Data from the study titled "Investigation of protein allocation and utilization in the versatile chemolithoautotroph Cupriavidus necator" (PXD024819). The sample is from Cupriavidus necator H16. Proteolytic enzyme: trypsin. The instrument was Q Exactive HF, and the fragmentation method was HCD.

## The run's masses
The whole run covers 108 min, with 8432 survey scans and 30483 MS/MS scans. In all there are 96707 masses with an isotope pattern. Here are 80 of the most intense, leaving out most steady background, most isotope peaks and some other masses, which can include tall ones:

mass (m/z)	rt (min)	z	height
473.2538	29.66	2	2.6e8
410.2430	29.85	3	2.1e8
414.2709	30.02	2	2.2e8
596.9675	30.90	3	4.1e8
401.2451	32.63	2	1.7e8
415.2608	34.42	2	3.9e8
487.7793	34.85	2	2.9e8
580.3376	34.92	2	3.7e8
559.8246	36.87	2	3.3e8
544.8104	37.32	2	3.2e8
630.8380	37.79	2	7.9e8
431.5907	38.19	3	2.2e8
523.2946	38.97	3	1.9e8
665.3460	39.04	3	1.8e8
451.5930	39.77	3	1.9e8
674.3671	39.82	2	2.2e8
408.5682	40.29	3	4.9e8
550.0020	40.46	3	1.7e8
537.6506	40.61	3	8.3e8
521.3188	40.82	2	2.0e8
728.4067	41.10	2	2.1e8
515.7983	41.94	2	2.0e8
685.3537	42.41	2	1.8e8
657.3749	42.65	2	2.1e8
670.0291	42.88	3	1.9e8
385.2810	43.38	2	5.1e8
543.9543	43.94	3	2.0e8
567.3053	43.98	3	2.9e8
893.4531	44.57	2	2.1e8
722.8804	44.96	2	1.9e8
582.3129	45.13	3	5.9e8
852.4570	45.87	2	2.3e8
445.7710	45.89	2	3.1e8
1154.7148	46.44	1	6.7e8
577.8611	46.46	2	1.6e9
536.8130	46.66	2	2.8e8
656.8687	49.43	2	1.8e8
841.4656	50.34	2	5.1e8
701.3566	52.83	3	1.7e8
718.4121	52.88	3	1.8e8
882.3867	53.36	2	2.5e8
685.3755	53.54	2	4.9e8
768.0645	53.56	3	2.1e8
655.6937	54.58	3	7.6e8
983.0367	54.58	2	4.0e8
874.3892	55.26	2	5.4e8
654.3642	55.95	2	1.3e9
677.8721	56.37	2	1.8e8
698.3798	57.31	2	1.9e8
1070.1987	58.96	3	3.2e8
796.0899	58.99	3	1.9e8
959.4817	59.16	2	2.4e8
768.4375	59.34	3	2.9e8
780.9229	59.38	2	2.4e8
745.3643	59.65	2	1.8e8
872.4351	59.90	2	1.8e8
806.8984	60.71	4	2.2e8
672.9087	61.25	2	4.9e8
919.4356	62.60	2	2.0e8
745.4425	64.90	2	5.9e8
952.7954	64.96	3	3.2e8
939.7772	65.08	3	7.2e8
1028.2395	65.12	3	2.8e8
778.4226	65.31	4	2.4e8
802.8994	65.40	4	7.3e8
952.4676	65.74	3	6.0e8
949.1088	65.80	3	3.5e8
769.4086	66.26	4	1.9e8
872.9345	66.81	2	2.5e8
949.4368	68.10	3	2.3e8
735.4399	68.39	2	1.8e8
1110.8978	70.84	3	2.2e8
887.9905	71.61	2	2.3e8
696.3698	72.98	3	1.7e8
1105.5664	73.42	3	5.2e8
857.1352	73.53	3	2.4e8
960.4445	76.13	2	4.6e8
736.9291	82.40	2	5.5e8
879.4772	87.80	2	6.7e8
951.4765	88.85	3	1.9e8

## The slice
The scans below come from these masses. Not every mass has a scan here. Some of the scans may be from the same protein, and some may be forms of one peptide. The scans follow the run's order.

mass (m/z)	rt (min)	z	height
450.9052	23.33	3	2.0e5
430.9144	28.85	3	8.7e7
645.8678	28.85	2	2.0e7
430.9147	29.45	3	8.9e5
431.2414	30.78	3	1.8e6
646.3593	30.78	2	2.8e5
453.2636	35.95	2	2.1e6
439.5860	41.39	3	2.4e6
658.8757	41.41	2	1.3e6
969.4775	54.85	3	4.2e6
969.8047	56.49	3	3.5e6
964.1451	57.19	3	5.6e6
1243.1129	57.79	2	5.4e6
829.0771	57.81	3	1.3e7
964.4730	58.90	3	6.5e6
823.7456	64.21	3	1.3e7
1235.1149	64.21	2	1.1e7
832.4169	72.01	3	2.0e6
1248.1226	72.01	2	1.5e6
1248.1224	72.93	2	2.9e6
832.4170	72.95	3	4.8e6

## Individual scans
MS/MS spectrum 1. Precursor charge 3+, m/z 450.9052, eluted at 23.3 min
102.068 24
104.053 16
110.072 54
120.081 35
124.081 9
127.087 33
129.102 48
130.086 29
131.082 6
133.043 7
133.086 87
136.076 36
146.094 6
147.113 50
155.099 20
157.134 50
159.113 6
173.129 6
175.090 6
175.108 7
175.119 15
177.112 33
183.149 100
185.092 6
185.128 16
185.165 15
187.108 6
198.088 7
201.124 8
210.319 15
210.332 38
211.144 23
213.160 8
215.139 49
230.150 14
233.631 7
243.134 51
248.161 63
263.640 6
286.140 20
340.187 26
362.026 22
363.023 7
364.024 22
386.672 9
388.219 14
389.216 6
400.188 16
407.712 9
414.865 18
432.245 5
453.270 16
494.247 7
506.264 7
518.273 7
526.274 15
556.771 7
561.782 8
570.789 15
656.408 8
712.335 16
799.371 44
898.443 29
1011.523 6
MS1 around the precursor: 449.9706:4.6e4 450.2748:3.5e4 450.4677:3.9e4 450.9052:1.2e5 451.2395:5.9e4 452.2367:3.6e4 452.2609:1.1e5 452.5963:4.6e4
Fragment assignments:
m/z 147.113: y1 +K
m/z 131.082: y2^2 +N
m/z 389.216: y3 +Q
m/z 526.274: y4 +H
m/z 263.640: y4^2
m/z 712.335: y6 +AD
m/z 799.371: y7 +S
m/z 400.188: y7^2
m/z 898.443: y8 +V
m/z 1011.523: y9 +I
m/z 506.264: y9^2
m/z 570.789: y10^2 +E
m/z 211.144: b2 +PI
m/z 340.187: b3 +E
m/z 453.270: b4 +I
m/z 129.102: y1-H2O
m/z 130.086: y1-NH3
m/z 561.782: y10-H2O^2
m/z 183.149: a2
m/z 110.072: imm H
Candidate peptides: {"PIEIVSADHQNK": "99%"}
Protein: ABC transporter substrate-binding protein (H16_A3660, Q0K5K4)

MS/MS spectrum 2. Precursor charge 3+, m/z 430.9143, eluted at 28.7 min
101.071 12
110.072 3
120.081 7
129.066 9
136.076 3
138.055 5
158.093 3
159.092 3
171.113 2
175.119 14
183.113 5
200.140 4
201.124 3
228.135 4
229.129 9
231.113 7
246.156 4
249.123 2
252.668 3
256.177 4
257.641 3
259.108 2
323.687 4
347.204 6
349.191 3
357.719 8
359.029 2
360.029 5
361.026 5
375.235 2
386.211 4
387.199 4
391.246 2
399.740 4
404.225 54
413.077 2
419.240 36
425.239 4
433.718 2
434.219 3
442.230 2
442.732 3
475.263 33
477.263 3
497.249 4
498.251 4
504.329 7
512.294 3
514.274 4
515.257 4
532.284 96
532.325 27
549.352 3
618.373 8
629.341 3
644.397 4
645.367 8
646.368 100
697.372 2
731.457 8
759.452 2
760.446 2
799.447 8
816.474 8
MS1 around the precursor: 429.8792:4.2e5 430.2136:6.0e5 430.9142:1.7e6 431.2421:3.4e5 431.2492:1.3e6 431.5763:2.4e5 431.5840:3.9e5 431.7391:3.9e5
Fragment assignments:
m/z 175.119: y1 +R
m/z 246.156: y2 +A
m/z 347.204: y3 +T
m/z 404.225: y4 +G
m/z 475.263: y5 +A
m/z 532.284: y6 +G
m/z 645.367: y7 +I
m/z 256.177: b2 +RV
m/z 419.240: b3 +Y
m/z 532.325: b4 +I
m/z 646.368: b5 +N
m/z 323.687: b5^2
m/z 759.452: b6 +I
m/z 816.474: b7 +G
m/z 158.093: y1-NH3
m/z 229.129: y2-NH3
m/z 386.211: y4-H2O
m/z 387.199: y4-NH3
m/z 514.274: y6-H2O
m/z 515.257: y6-NH3
m/z 257.641: y6-H2O^2
m/z 120.081: b2-NH3^2
m/z 629.341: b5-NH3
m/z 799.447: b7-NH3
m/z 391.246: a3
m/z 504.329: a4
m/z 618.373: a5
m/z 731.457: a6
m/z 425.239: precursor-NH3^3
m/z 101.071: int GA-CO
m/z 129.066: int GA
m/z 171.113: int IG
m/z 200.140: int IN-CO
m/z 228.135: int IN
m/z 136.076: imm Y
Candidate peptides: {"RVYINIGAGTAR": "99%"}
Protein: ABC transporter substrate-binding protein (H16_A3660, Q0K5K4)

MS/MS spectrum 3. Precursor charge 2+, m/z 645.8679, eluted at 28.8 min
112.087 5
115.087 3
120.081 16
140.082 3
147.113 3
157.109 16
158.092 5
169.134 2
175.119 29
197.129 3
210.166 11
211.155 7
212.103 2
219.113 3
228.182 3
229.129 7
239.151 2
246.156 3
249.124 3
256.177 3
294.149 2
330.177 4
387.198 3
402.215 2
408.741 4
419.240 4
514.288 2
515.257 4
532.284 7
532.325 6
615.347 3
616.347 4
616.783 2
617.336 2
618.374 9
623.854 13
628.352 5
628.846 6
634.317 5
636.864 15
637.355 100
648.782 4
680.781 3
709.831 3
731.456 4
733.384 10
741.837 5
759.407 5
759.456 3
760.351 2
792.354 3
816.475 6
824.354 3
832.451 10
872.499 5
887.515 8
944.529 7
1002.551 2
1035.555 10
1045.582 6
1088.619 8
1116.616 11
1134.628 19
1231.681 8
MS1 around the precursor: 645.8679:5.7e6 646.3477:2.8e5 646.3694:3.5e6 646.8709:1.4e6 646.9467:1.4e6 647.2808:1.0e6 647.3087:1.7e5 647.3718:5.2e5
Same neutral mass as scan 2, at another charge and at about the same time. The peaks in common include scan 2's b2, b3, b4, b6, b7, y1, y2 and y6.
Fragment assignments:
m/z 175.119: y1 +R
m/z 246.156: y2 +A
m/z 532.284: y6
m/z 759.407: y8 +NI
m/z 872.499: y9 +I
m/z 1035.555: y10 +Y
m/z 1134.628: y11 +V
m/z 256.177: b2 +RV
m/z 419.240: b3 +Y
m/z 532.325: b4 +I
m/z 759.456: b6 +NI
m/z 816.475: b7 +G
m/z 408.741: b7^2
m/z 887.515: b8 +A
m/z 944.529: b9 +G
m/z 1045.582: b10 +T
m/z 1116.616: b11 +A
m/z 157.109: y1-H2O
m/z 158.092: y1-NH3
m/z 229.129: y2-NH3
m/z 330.177: y3-NH3
m/z 387.198: y4-NH3
m/z 515.257: y6-NH3
m/z 239.151: b2-NH3
m/z 402.215: b3-NH3
m/z 628.352: b5-H2O
m/z 514.288: b10-H2O^2
m/z 228.182: a2
m/z 731.456: a6
m/z 1088.619: a11
m/z 636.864: precursor-H2O^2
m/z 637.355: precursor-NH3^2
m/z 112.087: imm R-NH3
Candidate peptides: {"RVYINIGAGTAR": "99%"}
Protein: ABC transporter substrate-binding protein (H16_A3660, Q0K5K4)

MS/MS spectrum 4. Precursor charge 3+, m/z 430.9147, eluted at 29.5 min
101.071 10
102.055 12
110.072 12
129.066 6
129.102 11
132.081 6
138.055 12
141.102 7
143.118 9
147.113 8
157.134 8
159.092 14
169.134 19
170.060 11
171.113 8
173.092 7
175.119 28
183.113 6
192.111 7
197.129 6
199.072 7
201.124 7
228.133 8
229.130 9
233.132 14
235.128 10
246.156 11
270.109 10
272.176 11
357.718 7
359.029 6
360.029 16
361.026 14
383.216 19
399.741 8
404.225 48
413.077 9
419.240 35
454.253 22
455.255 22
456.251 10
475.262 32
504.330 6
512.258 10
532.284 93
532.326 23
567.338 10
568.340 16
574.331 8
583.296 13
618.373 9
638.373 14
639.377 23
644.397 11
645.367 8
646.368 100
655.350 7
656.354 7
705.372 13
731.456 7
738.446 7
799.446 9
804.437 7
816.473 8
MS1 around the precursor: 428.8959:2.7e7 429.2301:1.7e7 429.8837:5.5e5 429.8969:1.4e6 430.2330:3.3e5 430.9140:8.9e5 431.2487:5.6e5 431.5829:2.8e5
Same neutral mass as scan 3, at another charge. Recurring here: scan 3's b3, b4, b7, y1, y2 and y6.
Fragment assignments:
m/z 175.119: y1 +R
m/z 246.156: y2 +A
m/z 404.225: y4 +GT
m/z 475.262: y5 +A
m/z 532.284: y6 +G
m/z 645.367: y7 +I
m/z 419.240: b3 +RVY
m/z 532.326: b4 +I
m/z 646.368: b5 +N
m/z 816.473: b7 +IG
m/z 229.130: y2-NH3
m/z 799.446: b7-NH3
m/z 504.330: a4
m/z 618.373: a5
m/z 101.071: int GA-CO
m/z 129.066: int GA
m/z 143.118: int IG-CO
m/z 171.113: int IG
m/z 173.092: int TA
m/z 228.133: int IN
Candidate peptides: {"RVYINIGAGTAR": "99%"}
Protein: ABC transporter substrate-binding protein (H16_A3660, Q0K5K4)

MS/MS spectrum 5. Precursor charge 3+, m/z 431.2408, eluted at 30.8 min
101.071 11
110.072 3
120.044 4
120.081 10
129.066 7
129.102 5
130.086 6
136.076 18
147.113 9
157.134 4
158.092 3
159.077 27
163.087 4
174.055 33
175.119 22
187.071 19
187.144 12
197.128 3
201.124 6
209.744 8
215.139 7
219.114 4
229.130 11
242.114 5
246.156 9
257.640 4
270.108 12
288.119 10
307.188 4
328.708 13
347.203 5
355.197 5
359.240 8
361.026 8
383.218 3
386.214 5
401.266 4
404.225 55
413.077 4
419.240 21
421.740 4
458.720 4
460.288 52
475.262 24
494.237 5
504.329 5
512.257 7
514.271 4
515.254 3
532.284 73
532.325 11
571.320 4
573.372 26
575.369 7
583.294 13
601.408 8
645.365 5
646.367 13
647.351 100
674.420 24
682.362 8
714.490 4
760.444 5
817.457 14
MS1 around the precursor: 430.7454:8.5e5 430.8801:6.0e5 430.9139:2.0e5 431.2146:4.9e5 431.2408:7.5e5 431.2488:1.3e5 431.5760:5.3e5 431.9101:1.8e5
Compared with scan 4, the neutral mass is about 0.98 Da heavier. Shared peaks include that scan's b3, b4, y1, y2, y4, y5, y6 and y7. Moved by the same mass: that scan's b5 to 647.351, b7 to 817.457.
Fragment assignments:
m/z 175.119: y1 +R
m/z 246.156: y2 +A
m/z 347.203: y3 +T
m/z 404.225: y4 +G
m/z 475.262: y5 +A
m/z 532.284: y6 +G
m/z 645.365: y7 +I
m/z 419.240: b3 +RVY
m/z 532.325: b4 +I
m/z 647.351: b5 +N(deam)
m/z 817.457: b7 +IG
m/z 158.092: y1-NH3
m/z 229.130: y2-NH3
m/z 386.214: y4-H2O
m/z 514.271: y6-H2O
m/z 515.254: y6-NH3
m/z 257.640: y6-H2O^2
m/z 120.081: b2-NH3^2
m/z 504.329: a4
m/z 101.071: int GA-CO
m/z 129.066: int GA
m/z 159.077: int GT
m/z 136.076: imm Y
Candidate peptides: {"RVYIN(deam)IGAGTAR": "99%"}
Protein: ABC transporter substrate-binding protein (H16_A3660, Q0K5K4)

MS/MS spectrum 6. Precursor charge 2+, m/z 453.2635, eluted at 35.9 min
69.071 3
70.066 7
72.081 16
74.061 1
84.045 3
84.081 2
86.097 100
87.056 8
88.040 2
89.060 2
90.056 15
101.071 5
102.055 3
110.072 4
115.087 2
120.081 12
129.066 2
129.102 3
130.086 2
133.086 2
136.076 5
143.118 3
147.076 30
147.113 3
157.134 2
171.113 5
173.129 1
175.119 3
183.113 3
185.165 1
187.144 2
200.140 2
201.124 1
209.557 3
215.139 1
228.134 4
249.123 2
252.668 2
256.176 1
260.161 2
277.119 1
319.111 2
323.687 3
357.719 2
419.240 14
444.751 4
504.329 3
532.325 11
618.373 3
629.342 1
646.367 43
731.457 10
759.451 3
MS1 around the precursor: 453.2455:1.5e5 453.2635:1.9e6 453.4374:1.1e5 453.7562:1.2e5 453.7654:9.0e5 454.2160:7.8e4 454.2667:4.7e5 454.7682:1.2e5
Relative to scan 2, this peptide measures about 385.21 Da lighter. Recurring here: scan 2's b2, b3, b4, b5, b5^2 and b6. Moved by the same mass: scan 2's y5 to 90.056 (y1 here), y6 to 147.076 (y2 here), y7 to 260.161 (y3 here).
Fragment assignments:
m/z 90.056: y1 +A
m/z 147.076: y2 +G
m/z 260.161: y3 +I
m/z 256.176: b2 +RV
m/z 419.240: b3 +Y
m/z 532.325: b4 +I
m/z 646.367: b5 +N
m/z 323.687: b5^2
m/z 759.451: b6 +I
m/z 129.066: y2-H2O
m/z 629.342: b5-NH3
m/z 504.329: a4
m/z 618.373: a5
m/z 731.457: a6
m/z 444.751: precursor-NH3^2
m/z 143.118: int IG-CO
m/z 171.113: int IG
m/z 200.140: int IN-CO
m/z 228.134: int IN
m/z 72.081: imm V
m/z 86.097: imm L/I
m/z 87.056: imm N
m/z 136.076: imm Y
Candidate peptides: {"RVYINIGA": "99%"}
Protein: ABC transporter substrate-binding protein (H16_A3660, Q0K5K4)

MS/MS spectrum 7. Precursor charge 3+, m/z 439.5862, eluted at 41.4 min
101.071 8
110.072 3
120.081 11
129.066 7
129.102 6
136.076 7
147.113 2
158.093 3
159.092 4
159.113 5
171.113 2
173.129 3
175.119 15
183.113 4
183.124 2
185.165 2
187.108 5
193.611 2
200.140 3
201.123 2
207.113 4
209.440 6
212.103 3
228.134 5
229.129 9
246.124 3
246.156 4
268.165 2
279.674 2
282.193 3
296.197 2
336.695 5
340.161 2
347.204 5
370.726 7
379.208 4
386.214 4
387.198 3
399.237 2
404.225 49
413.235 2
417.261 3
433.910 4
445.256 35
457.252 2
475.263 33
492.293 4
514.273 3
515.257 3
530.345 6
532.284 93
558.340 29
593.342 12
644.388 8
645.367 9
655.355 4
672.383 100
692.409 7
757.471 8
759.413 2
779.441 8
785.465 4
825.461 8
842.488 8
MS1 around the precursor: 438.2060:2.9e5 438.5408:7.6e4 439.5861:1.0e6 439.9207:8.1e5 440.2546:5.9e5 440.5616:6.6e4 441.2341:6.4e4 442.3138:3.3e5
Against scan 4, the neutral mass is about 26.01 Da heavier. Shared peaks include that scan's y1, y2, y4, y5, y6 and y7. Moved by the same mass: that scan's b3 to 445.256, b4 to 558.340, b5 to 672.383, b7 to 842.488.
Fragment assignments:
m/z 175.119: y1 +R
m/z 246.156: y2 +A
m/z 347.204: y3 +T
m/z 404.225: y4 +G
m/z 475.263: y5 +A
m/z 532.284: y6 +G
m/z 645.367: y7 +I
m/z 759.413: y8 +N
m/z 183.124: b1 +(+26)-R
m/z 282.193: b2 +V
m/z 445.256: b3 +Y
m/z 558.340: b4 +I
m/z 279.674: b4^2
m/z 672.383: b5 +N
m/z 336.695: b5^2
m/z 785.465: b6 +I
m/z 842.488: b7 +G
m/z 158.093: y1-NH3
m/z 229.129: y2-NH3
m/z 386.214: y4-H2O
m/z 387.198: y4-NH3
m/z 193.611: y4-H2O^2
m/z 457.252: y5-H2O
m/z 514.273: y6-H2O
m/z 515.257: y6-NH3
m/z 655.355: b5-NH3
m/z 825.461: b7-NH3
m/z 413.235: b7-NH3^2
m/z 417.261: a3
m/z 530.345: a4
m/z 644.388: a5
m/z 757.471: a6
m/z 433.910: precursor-NH3^3
m/z 101.071: int GA-CO
m/z 129.066: int GA
m/z 171.113: int IG
m/z 200.140: int IN-CO
m/z 228.134: int IN
m/z 136.076: imm Y
Candidate peptides: {"(+26)-RVYINIGAGTAR": "85%", "anything else": "15%"}
Protein: ABC transporter substrate-binding protein (H16_A3660, Q0K5K4)

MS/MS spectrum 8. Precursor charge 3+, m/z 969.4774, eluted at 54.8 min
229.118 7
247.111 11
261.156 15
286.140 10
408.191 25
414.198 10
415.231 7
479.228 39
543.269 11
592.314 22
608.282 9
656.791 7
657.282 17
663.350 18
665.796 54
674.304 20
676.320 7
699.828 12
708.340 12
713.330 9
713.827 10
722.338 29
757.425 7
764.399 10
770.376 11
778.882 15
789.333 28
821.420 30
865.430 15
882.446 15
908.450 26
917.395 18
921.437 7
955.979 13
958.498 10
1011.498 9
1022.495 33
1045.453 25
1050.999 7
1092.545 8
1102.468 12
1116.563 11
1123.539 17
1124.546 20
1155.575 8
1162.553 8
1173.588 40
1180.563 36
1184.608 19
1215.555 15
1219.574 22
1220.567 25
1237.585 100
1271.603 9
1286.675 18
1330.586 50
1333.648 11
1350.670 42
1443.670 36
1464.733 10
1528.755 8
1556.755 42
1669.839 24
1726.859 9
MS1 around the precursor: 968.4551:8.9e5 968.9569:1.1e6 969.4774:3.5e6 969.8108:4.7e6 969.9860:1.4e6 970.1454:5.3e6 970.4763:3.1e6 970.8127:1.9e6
Fragment assignments:
m/z 261.156: y2 +NK
m/z 408.191: y3 +M(ox)
m/z 479.228: y4 +A
m/z 592.314: y5 +L
m/z 663.350: y6 +A
m/z 764.399: y7 +T
m/z 821.420: y8 +G
m/z 908.450: y9 +S
m/z 1022.495: y10 +N
m/z 1123.539: y11 +T
m/z 1180.563: y12 +G
m/z 1237.585: y13 +G
m/z 1350.670: y14 +L
m/z 543.269: b4
m/z 674.304: b5 +M
m/z 789.333: b6 +D
m/z 917.395: b7 +Q
m/z 1045.453: b8 +Q
m/z 1102.468: b9 +G
m/z 1215.555: b10 +L
m/z 608.282: b10^2
m/z 1330.586: b11 +D
m/z 665.796: b11^2
m/z 1443.670: b12 +L
m/z 722.338: b12^2
m/z 1556.755: b13 +L
m/z 778.882: b13^2
m/z 1669.839: b14 +L
m/z 1726.859: b15 +G
m/z 415.231: y4-CH4SO
m/z 757.425: y8-CH4SO
m/z 958.498: y10-CH4SO
m/z 1116.563: y12-CH4SO
m/z 1162.553: y12-H2O
m/z 1173.588: y13-CH4SO
m/z 1219.574: y13-H2O
m/z 1220.567: y13-NH3
m/z 1286.675: y14-CH4SO
m/z 1333.648: y14-NH3
m/z 657.282: b5-NH3
m/z 656.791: b11-H2O^2
m/z 713.330: b12-H2O^2
m/z 713.827: b12-NH3^2
m/z 1528.755: a13
m/z 229.118: int LD
m/z 286.140: int GLD
m/z 414.198: int QGLD
m/z 1124.546: y11 isotope
Candidate peptides: {"AREWMDQQGLDLLLGGTNSGTALAM(ox)NK": "99%"}
Protein: ABC transporter substrate-binding protein (H16_A3660, Q0K5K4)

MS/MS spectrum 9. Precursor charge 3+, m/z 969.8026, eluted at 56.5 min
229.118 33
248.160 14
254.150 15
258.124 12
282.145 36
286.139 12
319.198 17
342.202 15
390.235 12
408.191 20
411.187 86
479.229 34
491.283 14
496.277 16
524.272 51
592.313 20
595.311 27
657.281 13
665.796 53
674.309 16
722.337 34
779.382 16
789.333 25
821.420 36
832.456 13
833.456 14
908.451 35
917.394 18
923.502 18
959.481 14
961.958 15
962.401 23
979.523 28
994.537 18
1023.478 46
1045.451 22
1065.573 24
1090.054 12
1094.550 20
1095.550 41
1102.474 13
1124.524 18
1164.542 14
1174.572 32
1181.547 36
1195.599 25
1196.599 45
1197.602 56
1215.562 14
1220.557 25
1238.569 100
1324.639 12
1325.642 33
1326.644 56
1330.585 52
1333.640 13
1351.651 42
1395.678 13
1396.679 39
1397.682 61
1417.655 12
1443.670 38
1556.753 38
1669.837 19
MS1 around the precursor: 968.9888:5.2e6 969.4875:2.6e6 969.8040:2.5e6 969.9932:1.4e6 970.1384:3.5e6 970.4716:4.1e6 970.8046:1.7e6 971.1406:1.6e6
Against scan 8, the neutral mass is about 0.98 Da heavier. Recurring here: scan 8's b12^2, b13, b14, y3, y4, y5, y8 and y9. Shifted by that mass: that scan's y10 to 1023.478, y11 to 1124.524, y12 to 1181.547, y13 to 1238.569, y14 to 1351.651.
Fragment assignments:
m/z 408.191: y3 +M(ox)NK
m/z 479.229: y4 +A
m/z 592.313: y5 +L
m/z 821.420: y8 +GTA
m/z 908.451: y9 +S
m/z 1023.478: y10 +N(deam)
m/z 1124.524: y11 +T
m/z 1181.547: y12 +G
m/z 1238.569: y13 +G
m/z 1351.651: y14 +L
m/z 674.309: b5
m/z 789.333: b6 +D
m/z 917.394: b7 +Q
m/z 1045.451: b8 +Q
m/z 1102.474: b9 +G
m/z 1215.562: b10 +L
m/z 1330.585: b11 +D
m/z 665.796: b11^2
m/z 1443.670: b12 +L
m/z 722.337: b12^2
m/z 1556.753: b13 +L
m/z 1669.837: b14 +L
m/z 959.481: y10-CH4SO
m/z 1174.572: y13-CH4SO
m/z 1220.557: y13-H2O
m/z 1333.640: y14-H2O
m/z 657.281: b5-NH3
m/z 229.118: int LD
m/z 286.139: int GLD
m/z 342.202: int LDL
Candidate peptides: {"AREWMDQQGLDLLLGGTN(deam)SGTALAM(ox)NK": "99%"}
Protein: ABC transporter substrate-binding protein (H16_A3660, Q0K5K4)

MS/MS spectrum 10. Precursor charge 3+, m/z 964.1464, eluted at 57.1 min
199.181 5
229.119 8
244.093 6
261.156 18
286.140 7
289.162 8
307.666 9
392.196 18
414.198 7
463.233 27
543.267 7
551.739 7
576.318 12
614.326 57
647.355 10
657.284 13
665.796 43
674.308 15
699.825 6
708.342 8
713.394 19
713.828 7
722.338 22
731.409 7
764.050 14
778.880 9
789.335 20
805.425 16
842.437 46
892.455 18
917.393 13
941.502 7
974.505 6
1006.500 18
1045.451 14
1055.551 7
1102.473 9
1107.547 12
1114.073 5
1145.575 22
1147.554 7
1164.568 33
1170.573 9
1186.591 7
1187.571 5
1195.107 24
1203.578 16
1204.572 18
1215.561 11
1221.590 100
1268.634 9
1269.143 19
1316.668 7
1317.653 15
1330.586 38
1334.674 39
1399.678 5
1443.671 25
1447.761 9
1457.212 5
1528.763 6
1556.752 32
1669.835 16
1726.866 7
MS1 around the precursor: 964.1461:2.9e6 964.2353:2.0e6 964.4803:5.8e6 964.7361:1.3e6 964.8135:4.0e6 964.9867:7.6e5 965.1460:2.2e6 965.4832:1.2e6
Against scan 8, this peptide measures about 15.99 Da lighter. The peaks in common include scan 8's b11^2, b12, b12^2, b13, b13^2, b14, b15 and y2. Moved by the same mass: that scan's y3 to 392.196, y4 to 463.233, y5 to 576.318, y6 to 647.355, y8 to 805.425.
Fragment assignments:
m/z 261.156: y2 +NK
m/z 392.196: y3 +M
m/z 463.233: y4 +A
m/z 576.318: y5 +L
m/z 647.355: y6 +A
m/z 805.425: y8 +GT
m/z 892.455: y9 +S
m/z 1006.500: y10 +N
m/z 1107.547: y11 +T
m/z 1164.568: y12 +G
m/z 1221.590: y13 +G
m/z 1334.674: y14 +L
m/z 1447.761: y15 +L
m/z 543.267: b4
m/z 674.308: b5 +M
m/z 789.335: b6 +D
m/z 917.393: b7 +Q
m/z 1045.451: b8 +Q
m/z 1102.473: b9 +G
m/z 551.739: b9^2
m/z 1215.561: b10 +L
m/z 1330.586: b11 +D
m/z 665.796: b11^2
m/z 1443.671: b12 +L
m/z 722.338: b12^2
m/z 1556.752: b13 +L
m/z 778.880: b13^2
m/z 1669.835: b14 +L
m/z 1726.866: b15 +G
m/z 1203.578: y13-H2O
m/z 1204.572: y13-NH3
m/z 1316.668: y14-H2O
m/z 1317.653: y14-NH3
m/z 657.284: b5-NH3
m/z 713.828: b12-NH3^2
m/z 1187.571: a10
m/z 1528.763: a13
m/z 229.119: int LD
m/z 244.093: int DQ
m/z 286.140: int GLD
m/z 414.198: int QGLD
Candidate peptides: {"AREWMDQQGLDLLLGGTNSGTALAMNK": "99%"}
Protein: ABC transporter substrate-binding protein (H16_A3660, Q0K5K4)

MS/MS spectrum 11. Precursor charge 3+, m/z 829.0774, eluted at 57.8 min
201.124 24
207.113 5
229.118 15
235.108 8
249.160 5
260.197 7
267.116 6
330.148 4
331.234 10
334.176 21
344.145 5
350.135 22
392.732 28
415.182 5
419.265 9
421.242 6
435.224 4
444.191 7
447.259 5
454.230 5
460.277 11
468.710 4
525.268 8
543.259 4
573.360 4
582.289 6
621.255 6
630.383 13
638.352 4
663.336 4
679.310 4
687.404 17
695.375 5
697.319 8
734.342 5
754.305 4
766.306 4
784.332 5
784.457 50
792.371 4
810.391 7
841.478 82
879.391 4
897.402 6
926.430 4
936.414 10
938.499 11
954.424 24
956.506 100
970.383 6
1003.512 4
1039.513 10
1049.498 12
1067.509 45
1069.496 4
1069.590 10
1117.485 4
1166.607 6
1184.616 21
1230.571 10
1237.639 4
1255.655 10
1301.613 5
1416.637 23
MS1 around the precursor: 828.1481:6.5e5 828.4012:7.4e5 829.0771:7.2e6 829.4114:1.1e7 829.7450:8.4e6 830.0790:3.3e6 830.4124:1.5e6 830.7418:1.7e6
Fragment assignments:
m/z 260.197: y2 +IK
m/z 331.234: y3 +A
m/z 460.277: y4 +E
m/z 573.360: y5 +L
m/z 630.383: y6 +G
m/z 687.404: y7 +G
m/z 784.457: y8 +P
m/z 392.732: y8^2
m/z 841.478: y9 +G
m/z 421.242: y9^2
m/z 956.506: y10 +D
m/z 1069.590: y11 +I
m/z 1184.616: y12 +D
m/z 1255.655: y13 +A
m/z 334.176: b3 +IGY
m/z 447.259: b4 +I
m/z 663.336: b6 +TD
m/z 897.402: b8 +M(ox)S
m/z 954.424: b9 +G
m/z 1067.509: b10 +L
m/z 1230.571: b11 +Y
m/z 1301.613: b12 +A
m/z 1416.637: b13 +D
m/z 938.499: y10-H2O
m/z 1166.607: y12-H2O
m/z 1237.639: y13-H2O
m/z 879.391: b8-H2O
m/z 936.414: b9-H2O
m/z 1003.512: b10-CH4SO
m/z 1049.498: b10-H2O
m/z 419.265: a4
m/z 926.430: a9
m/z 1039.513: a10
m/z 201.124: int DI-CO
m/z 207.113: int YA-CO
m/z 229.118: int DI
m/z 235.108: int YA
m/z 344.145: int DID
m/z 350.135: int YAD
m/z 415.182: int ADID
m/z 435.224: int GYIT
m/z 454.230: int PGGLE
m/z 525.268: int PGGLEA
Candidate peptides: {"IGYITDM(ox)SGLYADIDGPGGLEAIK": "99%"}
Protein: ABC transporter substrate-binding protein (H16_A3660, Q0K5K4)

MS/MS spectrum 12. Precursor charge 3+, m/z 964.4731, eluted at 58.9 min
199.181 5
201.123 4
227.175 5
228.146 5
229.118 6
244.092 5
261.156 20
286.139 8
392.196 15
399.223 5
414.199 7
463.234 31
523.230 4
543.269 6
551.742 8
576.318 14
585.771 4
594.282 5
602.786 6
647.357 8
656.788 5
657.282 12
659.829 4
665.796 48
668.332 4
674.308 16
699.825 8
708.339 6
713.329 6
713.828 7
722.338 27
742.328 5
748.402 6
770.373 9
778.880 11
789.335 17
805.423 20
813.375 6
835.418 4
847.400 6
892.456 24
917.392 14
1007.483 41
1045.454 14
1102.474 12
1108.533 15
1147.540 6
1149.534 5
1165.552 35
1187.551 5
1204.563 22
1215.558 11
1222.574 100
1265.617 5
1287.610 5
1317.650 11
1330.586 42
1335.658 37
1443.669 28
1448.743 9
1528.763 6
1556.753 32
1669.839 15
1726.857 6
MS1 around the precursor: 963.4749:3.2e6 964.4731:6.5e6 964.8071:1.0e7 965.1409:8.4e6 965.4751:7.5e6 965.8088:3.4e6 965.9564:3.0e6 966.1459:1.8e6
Compared with scan 10, the neutral mass is about 0.98 Da heavier. Shared peaks include scan 10's b15, y2, y3, y4, y5, y6, y8 and y9. Shifted by that mass: that scan's y10 to 1007.483, y11 to 1108.533, y12 to 1165.552, y13 to 1222.574, y14 to 1335.658.
Fragment assignments:
m/z 261.156: y2 +NK
m/z 392.196: y3 +M
m/z 463.234: y4 +A
m/z 576.318: y5 +L
m/z 647.357: y6 +A
m/z 748.402: y7 +T
m/z 805.423: y8 +G
m/z 892.456: y9 +S
m/z 1007.483: y10 +N(deam)
m/z 1108.533: y11 +T
m/z 1165.552: y12 +G
m/z 1222.574: y13 +G
m/z 1335.658: y14 +L
m/z 668.332: y14^2
m/z 1448.743: y15 +L
m/z 228.146: b2 +AR
m/z 543.269: b4 +EW
m/z 674.308: b5 +M
m/z 789.335: b6 +D
m/z 917.392: b7 +Q
m/z 1045.454: b8 +Q
m/z 523.230: b8^2
m/z 1102.474: b9 +G
m/z 551.742: b9^2
m/z 1215.558: b10 +L
m/z 1330.586: b11 +D
m/z 665.796: b11^2
m/z 1443.669: b12 +L
m/z 722.338: b12^2
m/z 1556.753: b13 +L
m/z 778.880: b13^2
m/z 1669.839: b14 +L
m/z 835.418: b14^2
m/z 1726.857: b15 +G
m/z 1147.540: y12-H2O
m/z 1204.563: y13-H2O
m/z 602.786: y13-H2O^2
m/z 1317.650: y14-H2O
m/z 657.282: b5-NH3
m/z 656.788: b11-H2O^2
m/z 713.329: b12-H2O^2
m/z 713.828: b12-NH3^2
m/z 770.373: b13-NH3^2
m/z 1528.763: a13
m/z 199.181: int LL-CO
m/z 201.123: int LD-CO
m/z 227.175: int LL
m/z 229.118: int LD
m/z 244.092: int DQ
m/z 286.139: int GLD
m/z 399.223: int GLDL
m/z 414.199: int QGLD
Candidate peptides: {"AREWMDQQGLDLLLGGTN(deam)SGTALAMNK": "99%"}
Protein: ABC transporter substrate-binding protein (H16_A3660, Q0K5K4)

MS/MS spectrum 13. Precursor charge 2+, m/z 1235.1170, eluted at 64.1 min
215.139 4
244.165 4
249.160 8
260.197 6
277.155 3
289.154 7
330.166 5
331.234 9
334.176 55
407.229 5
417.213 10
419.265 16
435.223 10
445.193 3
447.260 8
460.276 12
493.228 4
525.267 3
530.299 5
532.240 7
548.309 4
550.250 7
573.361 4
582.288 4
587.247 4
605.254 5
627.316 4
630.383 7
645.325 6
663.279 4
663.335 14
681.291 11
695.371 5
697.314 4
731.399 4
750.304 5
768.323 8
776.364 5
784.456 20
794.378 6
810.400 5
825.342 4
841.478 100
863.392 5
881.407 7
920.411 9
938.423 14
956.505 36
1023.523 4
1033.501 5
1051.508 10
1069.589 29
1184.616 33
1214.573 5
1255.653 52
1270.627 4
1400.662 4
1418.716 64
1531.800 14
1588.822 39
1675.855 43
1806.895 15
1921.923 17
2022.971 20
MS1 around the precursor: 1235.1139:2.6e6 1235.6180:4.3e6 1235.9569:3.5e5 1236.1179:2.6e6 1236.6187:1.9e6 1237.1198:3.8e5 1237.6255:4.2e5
Against scan 11, this peptide measures about 15.99 Da lighter. Recurring here: scan 11's y5, y6, y8, y9, y10, y11, y12 and y13. Shifted by that mass: scan 11's b8 to 881.407, b9 to 938.423, b10 to 1051.508, b11 to 1214.573.
Fragment assignments:
m/z 260.197: y2 +IK
m/z 331.234: y3 +A
m/z 460.276: y4 +E
m/z 573.361: y5 +L
m/z 630.383: y6 +G
m/z 784.456: y8 +PG
m/z 841.478: y9 +G
m/z 956.505: y10 +D
m/z 1069.589: y11 +I
m/z 1184.616: y12 +D
m/z 1255.653: y13 +A
m/z 1418.716: y14 +Y
m/z 1531.800: y15 +L
m/z 1588.822: y16 +G
m/z 1675.855: y17 +S
m/z 1806.895: y18 +M
m/z 1921.923: y19 +D
m/z 2022.971: y20 +T
m/z 334.176: b3 +IGY
m/z 447.260: b4 +I
m/z 548.309: b5 +T
m/z 663.335: b6 +D
m/z 794.378: b7 +M
m/z 881.407: b8 +S
m/z 938.423: b9 +G
m/z 1051.508: b10 +L
m/z 1214.573: b11 +Y
m/z 530.299: b5-H2O
m/z 645.325: b6-H2O
m/z 776.364: b7-H2O
m/z 863.392: b8-H2O
m/z 920.411: b9-H2O
m/z 1033.501: b10-H2O
m/z 419.265: a4
m/z 1023.523: a10
m/z 215.139: int IT
m/z 249.160: int YI-CO
m/z 277.155: int YI
m/z 330.166: int ITD
m/z 435.223: int GYIT
m/z 493.228: int YITD
m/z 525.267: int PGGLEA
Candidate peptides: {"IGYITDMSGLYADIDGPGGLEAIK": "99%"}
Protein: ABC transporter substrate-binding protein (H16_A3660, Q0K5K4)

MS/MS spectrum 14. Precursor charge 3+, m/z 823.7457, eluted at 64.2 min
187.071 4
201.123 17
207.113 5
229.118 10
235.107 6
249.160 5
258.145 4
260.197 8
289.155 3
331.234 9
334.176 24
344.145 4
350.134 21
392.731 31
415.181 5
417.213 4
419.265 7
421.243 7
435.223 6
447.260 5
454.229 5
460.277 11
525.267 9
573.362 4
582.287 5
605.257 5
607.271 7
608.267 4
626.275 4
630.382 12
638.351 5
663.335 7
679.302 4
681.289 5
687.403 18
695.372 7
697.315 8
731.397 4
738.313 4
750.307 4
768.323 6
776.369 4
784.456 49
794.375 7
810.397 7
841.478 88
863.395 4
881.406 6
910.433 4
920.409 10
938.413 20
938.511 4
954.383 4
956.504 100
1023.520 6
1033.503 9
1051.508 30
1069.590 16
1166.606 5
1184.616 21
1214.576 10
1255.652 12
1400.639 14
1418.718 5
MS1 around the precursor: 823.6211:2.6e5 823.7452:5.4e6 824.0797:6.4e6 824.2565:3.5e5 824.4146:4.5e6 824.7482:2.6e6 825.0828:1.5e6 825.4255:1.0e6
Same neutral mass as scan 13, at another charge and at about the same time. The peaks in common include that scan's y6, y8, y9, y10, y11, y12, y13 and y14.
Fragment assignments:
m/z 260.197: y2 +IK
m/z 331.234: y3 +A
m/z 460.277: y4 +E
m/z 573.362: y5 +L
m/z 630.382: y6 +G
m/z 687.403: y7 +G
m/z 784.456: y8 +P
m/z 392.731: y8^2
m/z 841.478: y9 +G
m/z 421.243: y9^2
m/z 956.504: y10 +D
m/z 1069.590: y11 +I
m/z 1184.616: y12 +D
m/z 1255.652: y13 +A
m/z 1418.718: y14 +Y
m/z 334.176: b3 +IGY
m/z 447.260: b4 +I
m/z 663.335: b6 +TD
m/z 794.375: b7 +M
m/z 881.406: b8 +S
m/z 1051.508: b10 +GL
m/z 1214.576: b11 +Y
m/z 1400.639: b13 +AD
m/z 1166.606: y12-H2O
m/z 776.369: b7-H2O
m/z 863.395: b8-H2O
m/z 920.409: b9-H2O
m/z 1033.503: b10-H2O
m/z 419.265: a4
m/z 1023.520: a10
m/z 187.071: int AD
m/z 201.123: int DI-CO
m/z 207.113: int YA-CO
m/z 229.118: int DI
m/z 235.107: int YA
m/z 258.145: int SGL
m/z 344.145: int DID
m/z 350.134: int YAD
m/z 415.181: int ADID
m/z 435.223: int GYIT
m/z 454.229: int PGGLE
m/z 525.267: int PGGLEA
Candidate peptides: {"IGYITDMSGLYADIDGPGGLEAIK": "99%"}
Protein: ABC transporter substrate-binding protein (H16_A3660, Q0K5K4)

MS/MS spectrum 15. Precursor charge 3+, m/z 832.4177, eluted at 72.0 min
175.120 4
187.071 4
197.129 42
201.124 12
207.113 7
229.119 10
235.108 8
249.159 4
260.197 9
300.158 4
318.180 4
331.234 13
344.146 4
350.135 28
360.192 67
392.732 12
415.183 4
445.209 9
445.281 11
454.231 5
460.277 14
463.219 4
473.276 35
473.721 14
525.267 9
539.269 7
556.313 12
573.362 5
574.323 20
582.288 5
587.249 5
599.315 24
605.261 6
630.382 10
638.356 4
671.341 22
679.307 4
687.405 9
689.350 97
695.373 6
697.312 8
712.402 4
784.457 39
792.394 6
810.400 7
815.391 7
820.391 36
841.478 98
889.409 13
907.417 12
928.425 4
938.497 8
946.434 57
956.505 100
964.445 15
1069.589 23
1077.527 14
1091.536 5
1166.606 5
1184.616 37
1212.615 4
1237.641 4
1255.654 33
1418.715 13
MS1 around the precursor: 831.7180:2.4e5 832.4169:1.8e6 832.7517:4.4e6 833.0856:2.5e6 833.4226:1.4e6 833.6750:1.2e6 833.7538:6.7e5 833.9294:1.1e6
Against scan 13, the neutral mass is about 26.01 Da heavier. The peaks in common include scan 13's y6, y8, y9, y10, y11, y12, y13 and y14. Moved by the same mass: scan 13's b3 to 360.192, b4 to 473.276, b5 to 574.323, b6 to 689.350, b7 to 820.391.
Fragment assignments:
m/z 260.197: y2 +IK
m/z 331.234: y3 +A
m/z 460.277: y4 +E
m/z 573.362: y5 +L
m/z 630.382: y6 +G
m/z 687.405: y7 +G
m/z 784.457: y8 +P
m/z 392.732: y8^2
m/z 841.478: y9 +G
m/z 956.505: y10 +D
m/z 1069.589: y11 +I
m/z 1184.616: y12 +D
m/z 1255.654: y13 +A
m/z 1418.715: y14 +Y
m/z 197.129: b2 +(+26)-IG
m/z 360.192: b3 +Y
m/z 473.276: b4 +I
m/z 574.323: b5 +T
m/z 689.350: b6 +D
m/z 820.391: b7 +M
m/z 907.417: b8 +S
m/z 964.445: b9 +G
m/z 1077.527: b10 +L
m/z 938.497: y10-H2O
m/z 1166.606: y12-H2O
m/z 1237.641: y13-H2O
m/z 556.313: b5-H2O
m/z 671.341: b6-H2O
m/z 889.409: b8-H2O
m/z 946.434: b9-H2O
m/z 445.281: a4
m/z 792.394: a7
m/z 187.071: int AD
m/z 201.124: int DI-CO
m/z 207.113: int YA-CO
m/z 229.119: int DI
m/z 235.108: int YA
m/z 300.158: int ADI
m/z 344.146: int DID
m/z 350.135: int YAD
m/z 415.183: int ADID
m/z 454.231: int PGGLE
m/z 463.219: int LYAD
m/z 525.267: int PGGLEA
Candidate peptides: {"(+26)-IGYITDMSGLYADIDGPGGLEAIK": "90%"}
Protein: ABC transporter substrate-binding protein (H16_A3660, Q0K5K4)

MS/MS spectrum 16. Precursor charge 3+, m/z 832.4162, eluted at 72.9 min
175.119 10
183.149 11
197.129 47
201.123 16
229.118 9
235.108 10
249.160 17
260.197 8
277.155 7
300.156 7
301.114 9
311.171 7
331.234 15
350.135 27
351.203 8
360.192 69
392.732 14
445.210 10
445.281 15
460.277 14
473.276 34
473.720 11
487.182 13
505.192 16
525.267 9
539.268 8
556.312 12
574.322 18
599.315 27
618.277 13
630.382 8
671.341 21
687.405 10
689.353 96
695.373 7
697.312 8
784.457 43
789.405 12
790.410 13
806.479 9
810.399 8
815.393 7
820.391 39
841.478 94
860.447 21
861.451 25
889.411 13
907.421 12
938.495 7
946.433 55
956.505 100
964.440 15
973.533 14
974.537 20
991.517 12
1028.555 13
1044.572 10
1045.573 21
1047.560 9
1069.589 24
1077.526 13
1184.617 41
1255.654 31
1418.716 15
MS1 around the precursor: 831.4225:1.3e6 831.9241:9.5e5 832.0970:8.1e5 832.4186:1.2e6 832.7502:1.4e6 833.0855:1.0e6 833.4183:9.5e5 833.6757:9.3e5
Same precursor as scan 15. Shared peaks include that scan's y8, y8^2, y9, y10, y11, y12, y13 and y14.
Fragment assignments:
m/z 260.197: y2 +IK
m/z 331.234: y3 +A
m/z 460.277: y4 +E
m/z 630.382: y6 +GL
m/z 687.405: y7 +G
m/z 784.457: y8 +P
m/z 392.732: y8^2
m/z 841.478: y9 +G
m/z 956.505: y10 +D
m/z 1069.589: y11 +I
m/z 1184.617: y12 +D
m/z 1255.654: y13 +A
m/z 1418.716: y14 +Y
m/z 197.129: b2 +(+26)-IG
m/z 360.192: b3 +Y
m/z 473.276: b4 +I
m/z 574.322: b5 +T
m/z 689.353: b6 +D
m/z 820.391: b7 +M
m/z 907.421: b8 +S
m/z 964.440: b9 +G
m/z 1077.526: b10 +L
m/z 938.495: y10-H2O
m/z 556.312: b5-H2O
m/z 671.341: b6-H2O
m/z 889.411: b8-H2O
m/z 946.433: b9-H2O
m/z 445.281: a4
m/z 201.123: int DI-CO
m/z 229.118: int DI
m/z 235.108: int YA
m/z 249.160: int YI-CO
m/z 277.155: int YI
m/z 300.156: int ADI
m/z 350.135: int YAD
m/z 525.267: int PGGLEA
Candidate peptides: {"(+26)-IGYITDMSGLYADIDGPGGLEAIK": "90%"}
Protein: ABC transporter substrate-binding protein (H16_A3660, Q0K5K4)

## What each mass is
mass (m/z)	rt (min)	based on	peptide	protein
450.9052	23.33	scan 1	PIEIVSADHQNK	ABC transporter substrate-binding protein (Q0K5K4)
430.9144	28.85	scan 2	RVYINIGAGTAR	ABC transporter substrate-binding protein (Q0K5K4)
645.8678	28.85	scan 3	RVYINIGAGTAR	ABC transporter substrate-binding protein (Q0K5K4)
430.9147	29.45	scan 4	RVYINIGAGTAR	ABC transporter substrate-binding protein (Q0K5K4)
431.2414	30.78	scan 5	RVYIN(deam)IGAGTAR	ABC transporter substrate-binding protein (Q0K5K4)
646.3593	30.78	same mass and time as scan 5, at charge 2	RVYIN(deam)IGAGTAR	ABC transporter substrate-binding protein (Q0K5K4)
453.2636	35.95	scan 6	RVYINIGA	ABC transporter substrate-binding protein (Q0K5K4)
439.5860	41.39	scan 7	(+26)-RVYINIGAGTAR	ABC transporter substrate-binding protein (Q0K5K4)
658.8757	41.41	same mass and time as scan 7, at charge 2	(+26)-RVYINIGAGTAR	ABC transporter substrate-binding protein (Q0K5K4)
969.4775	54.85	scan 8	AREWMDQQGLDLLLGGTNSGTALAM(ox)NK	ABC transporter substrate-binding protein (Q0K5K4)
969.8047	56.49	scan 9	AREWMDQQGLDLLLGGTN(deam)SGTALAM(ox)NK	ABC transporter substrate-binding protein (Q0K5K4)
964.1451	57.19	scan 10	AREWMDQQGLDLLLGGTNSGTALAMNK	ABC transporter substrate-binding protein (Q0K5K4)
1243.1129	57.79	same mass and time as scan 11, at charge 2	IGYITDM(ox)SGLYADIDGPGGLEAIK	ABC transporter substrate-binding protein (Q0K5K4)
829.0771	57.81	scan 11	IGYITDM(ox)SGLYADIDGPGGLEAIK	ABC transporter substrate-binding protein (Q0K5K4)
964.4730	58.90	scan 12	AREWMDQQGLDLLLGGTN(deam)SGTALAMNK	ABC transporter substrate-binding protein (Q0K5K4)
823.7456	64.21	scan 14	IGYITDMSGLYADIDGPGGLEAIK	ABC transporter substrate-binding protein (Q0K5K4)
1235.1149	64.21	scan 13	IGYITDMSGLYADIDGPGGLEAIK	ABC transporter substrate-binding protein (Q0K5K4)
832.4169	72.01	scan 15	(+26)-IGYITDMSGLYADIDGPGGLEAIK	ABC transporter substrate-binding protein (Q0K5K4)
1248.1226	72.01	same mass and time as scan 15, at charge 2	(+26)-IGYITDMSGLYADIDGPGGLEAIK	ABC transporter substrate-binding protein (Q0K5K4)
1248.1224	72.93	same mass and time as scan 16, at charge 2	(+26)-IGYITDMSGLYADIDGPGGLEAIK	ABC transporter substrate-binding protein (Q0K5K4)
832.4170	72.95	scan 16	(+26)-IGYITDMSGLYADIDGPGGLEAIK	ABC transporter substrate-binding protein (Q0K5K4)

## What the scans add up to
- Scans 1, 2, 3, 4, 5, 6, 7, 8, 9, 10, 11, 12, 13, 14, 15 and 16: 5 peptides of ABC transporter substrate-binding protein (H16_A3660, Q0K5K4). These scans cover residues 33-56, 70-81, 89-115 and 122-133 of its 402 residues.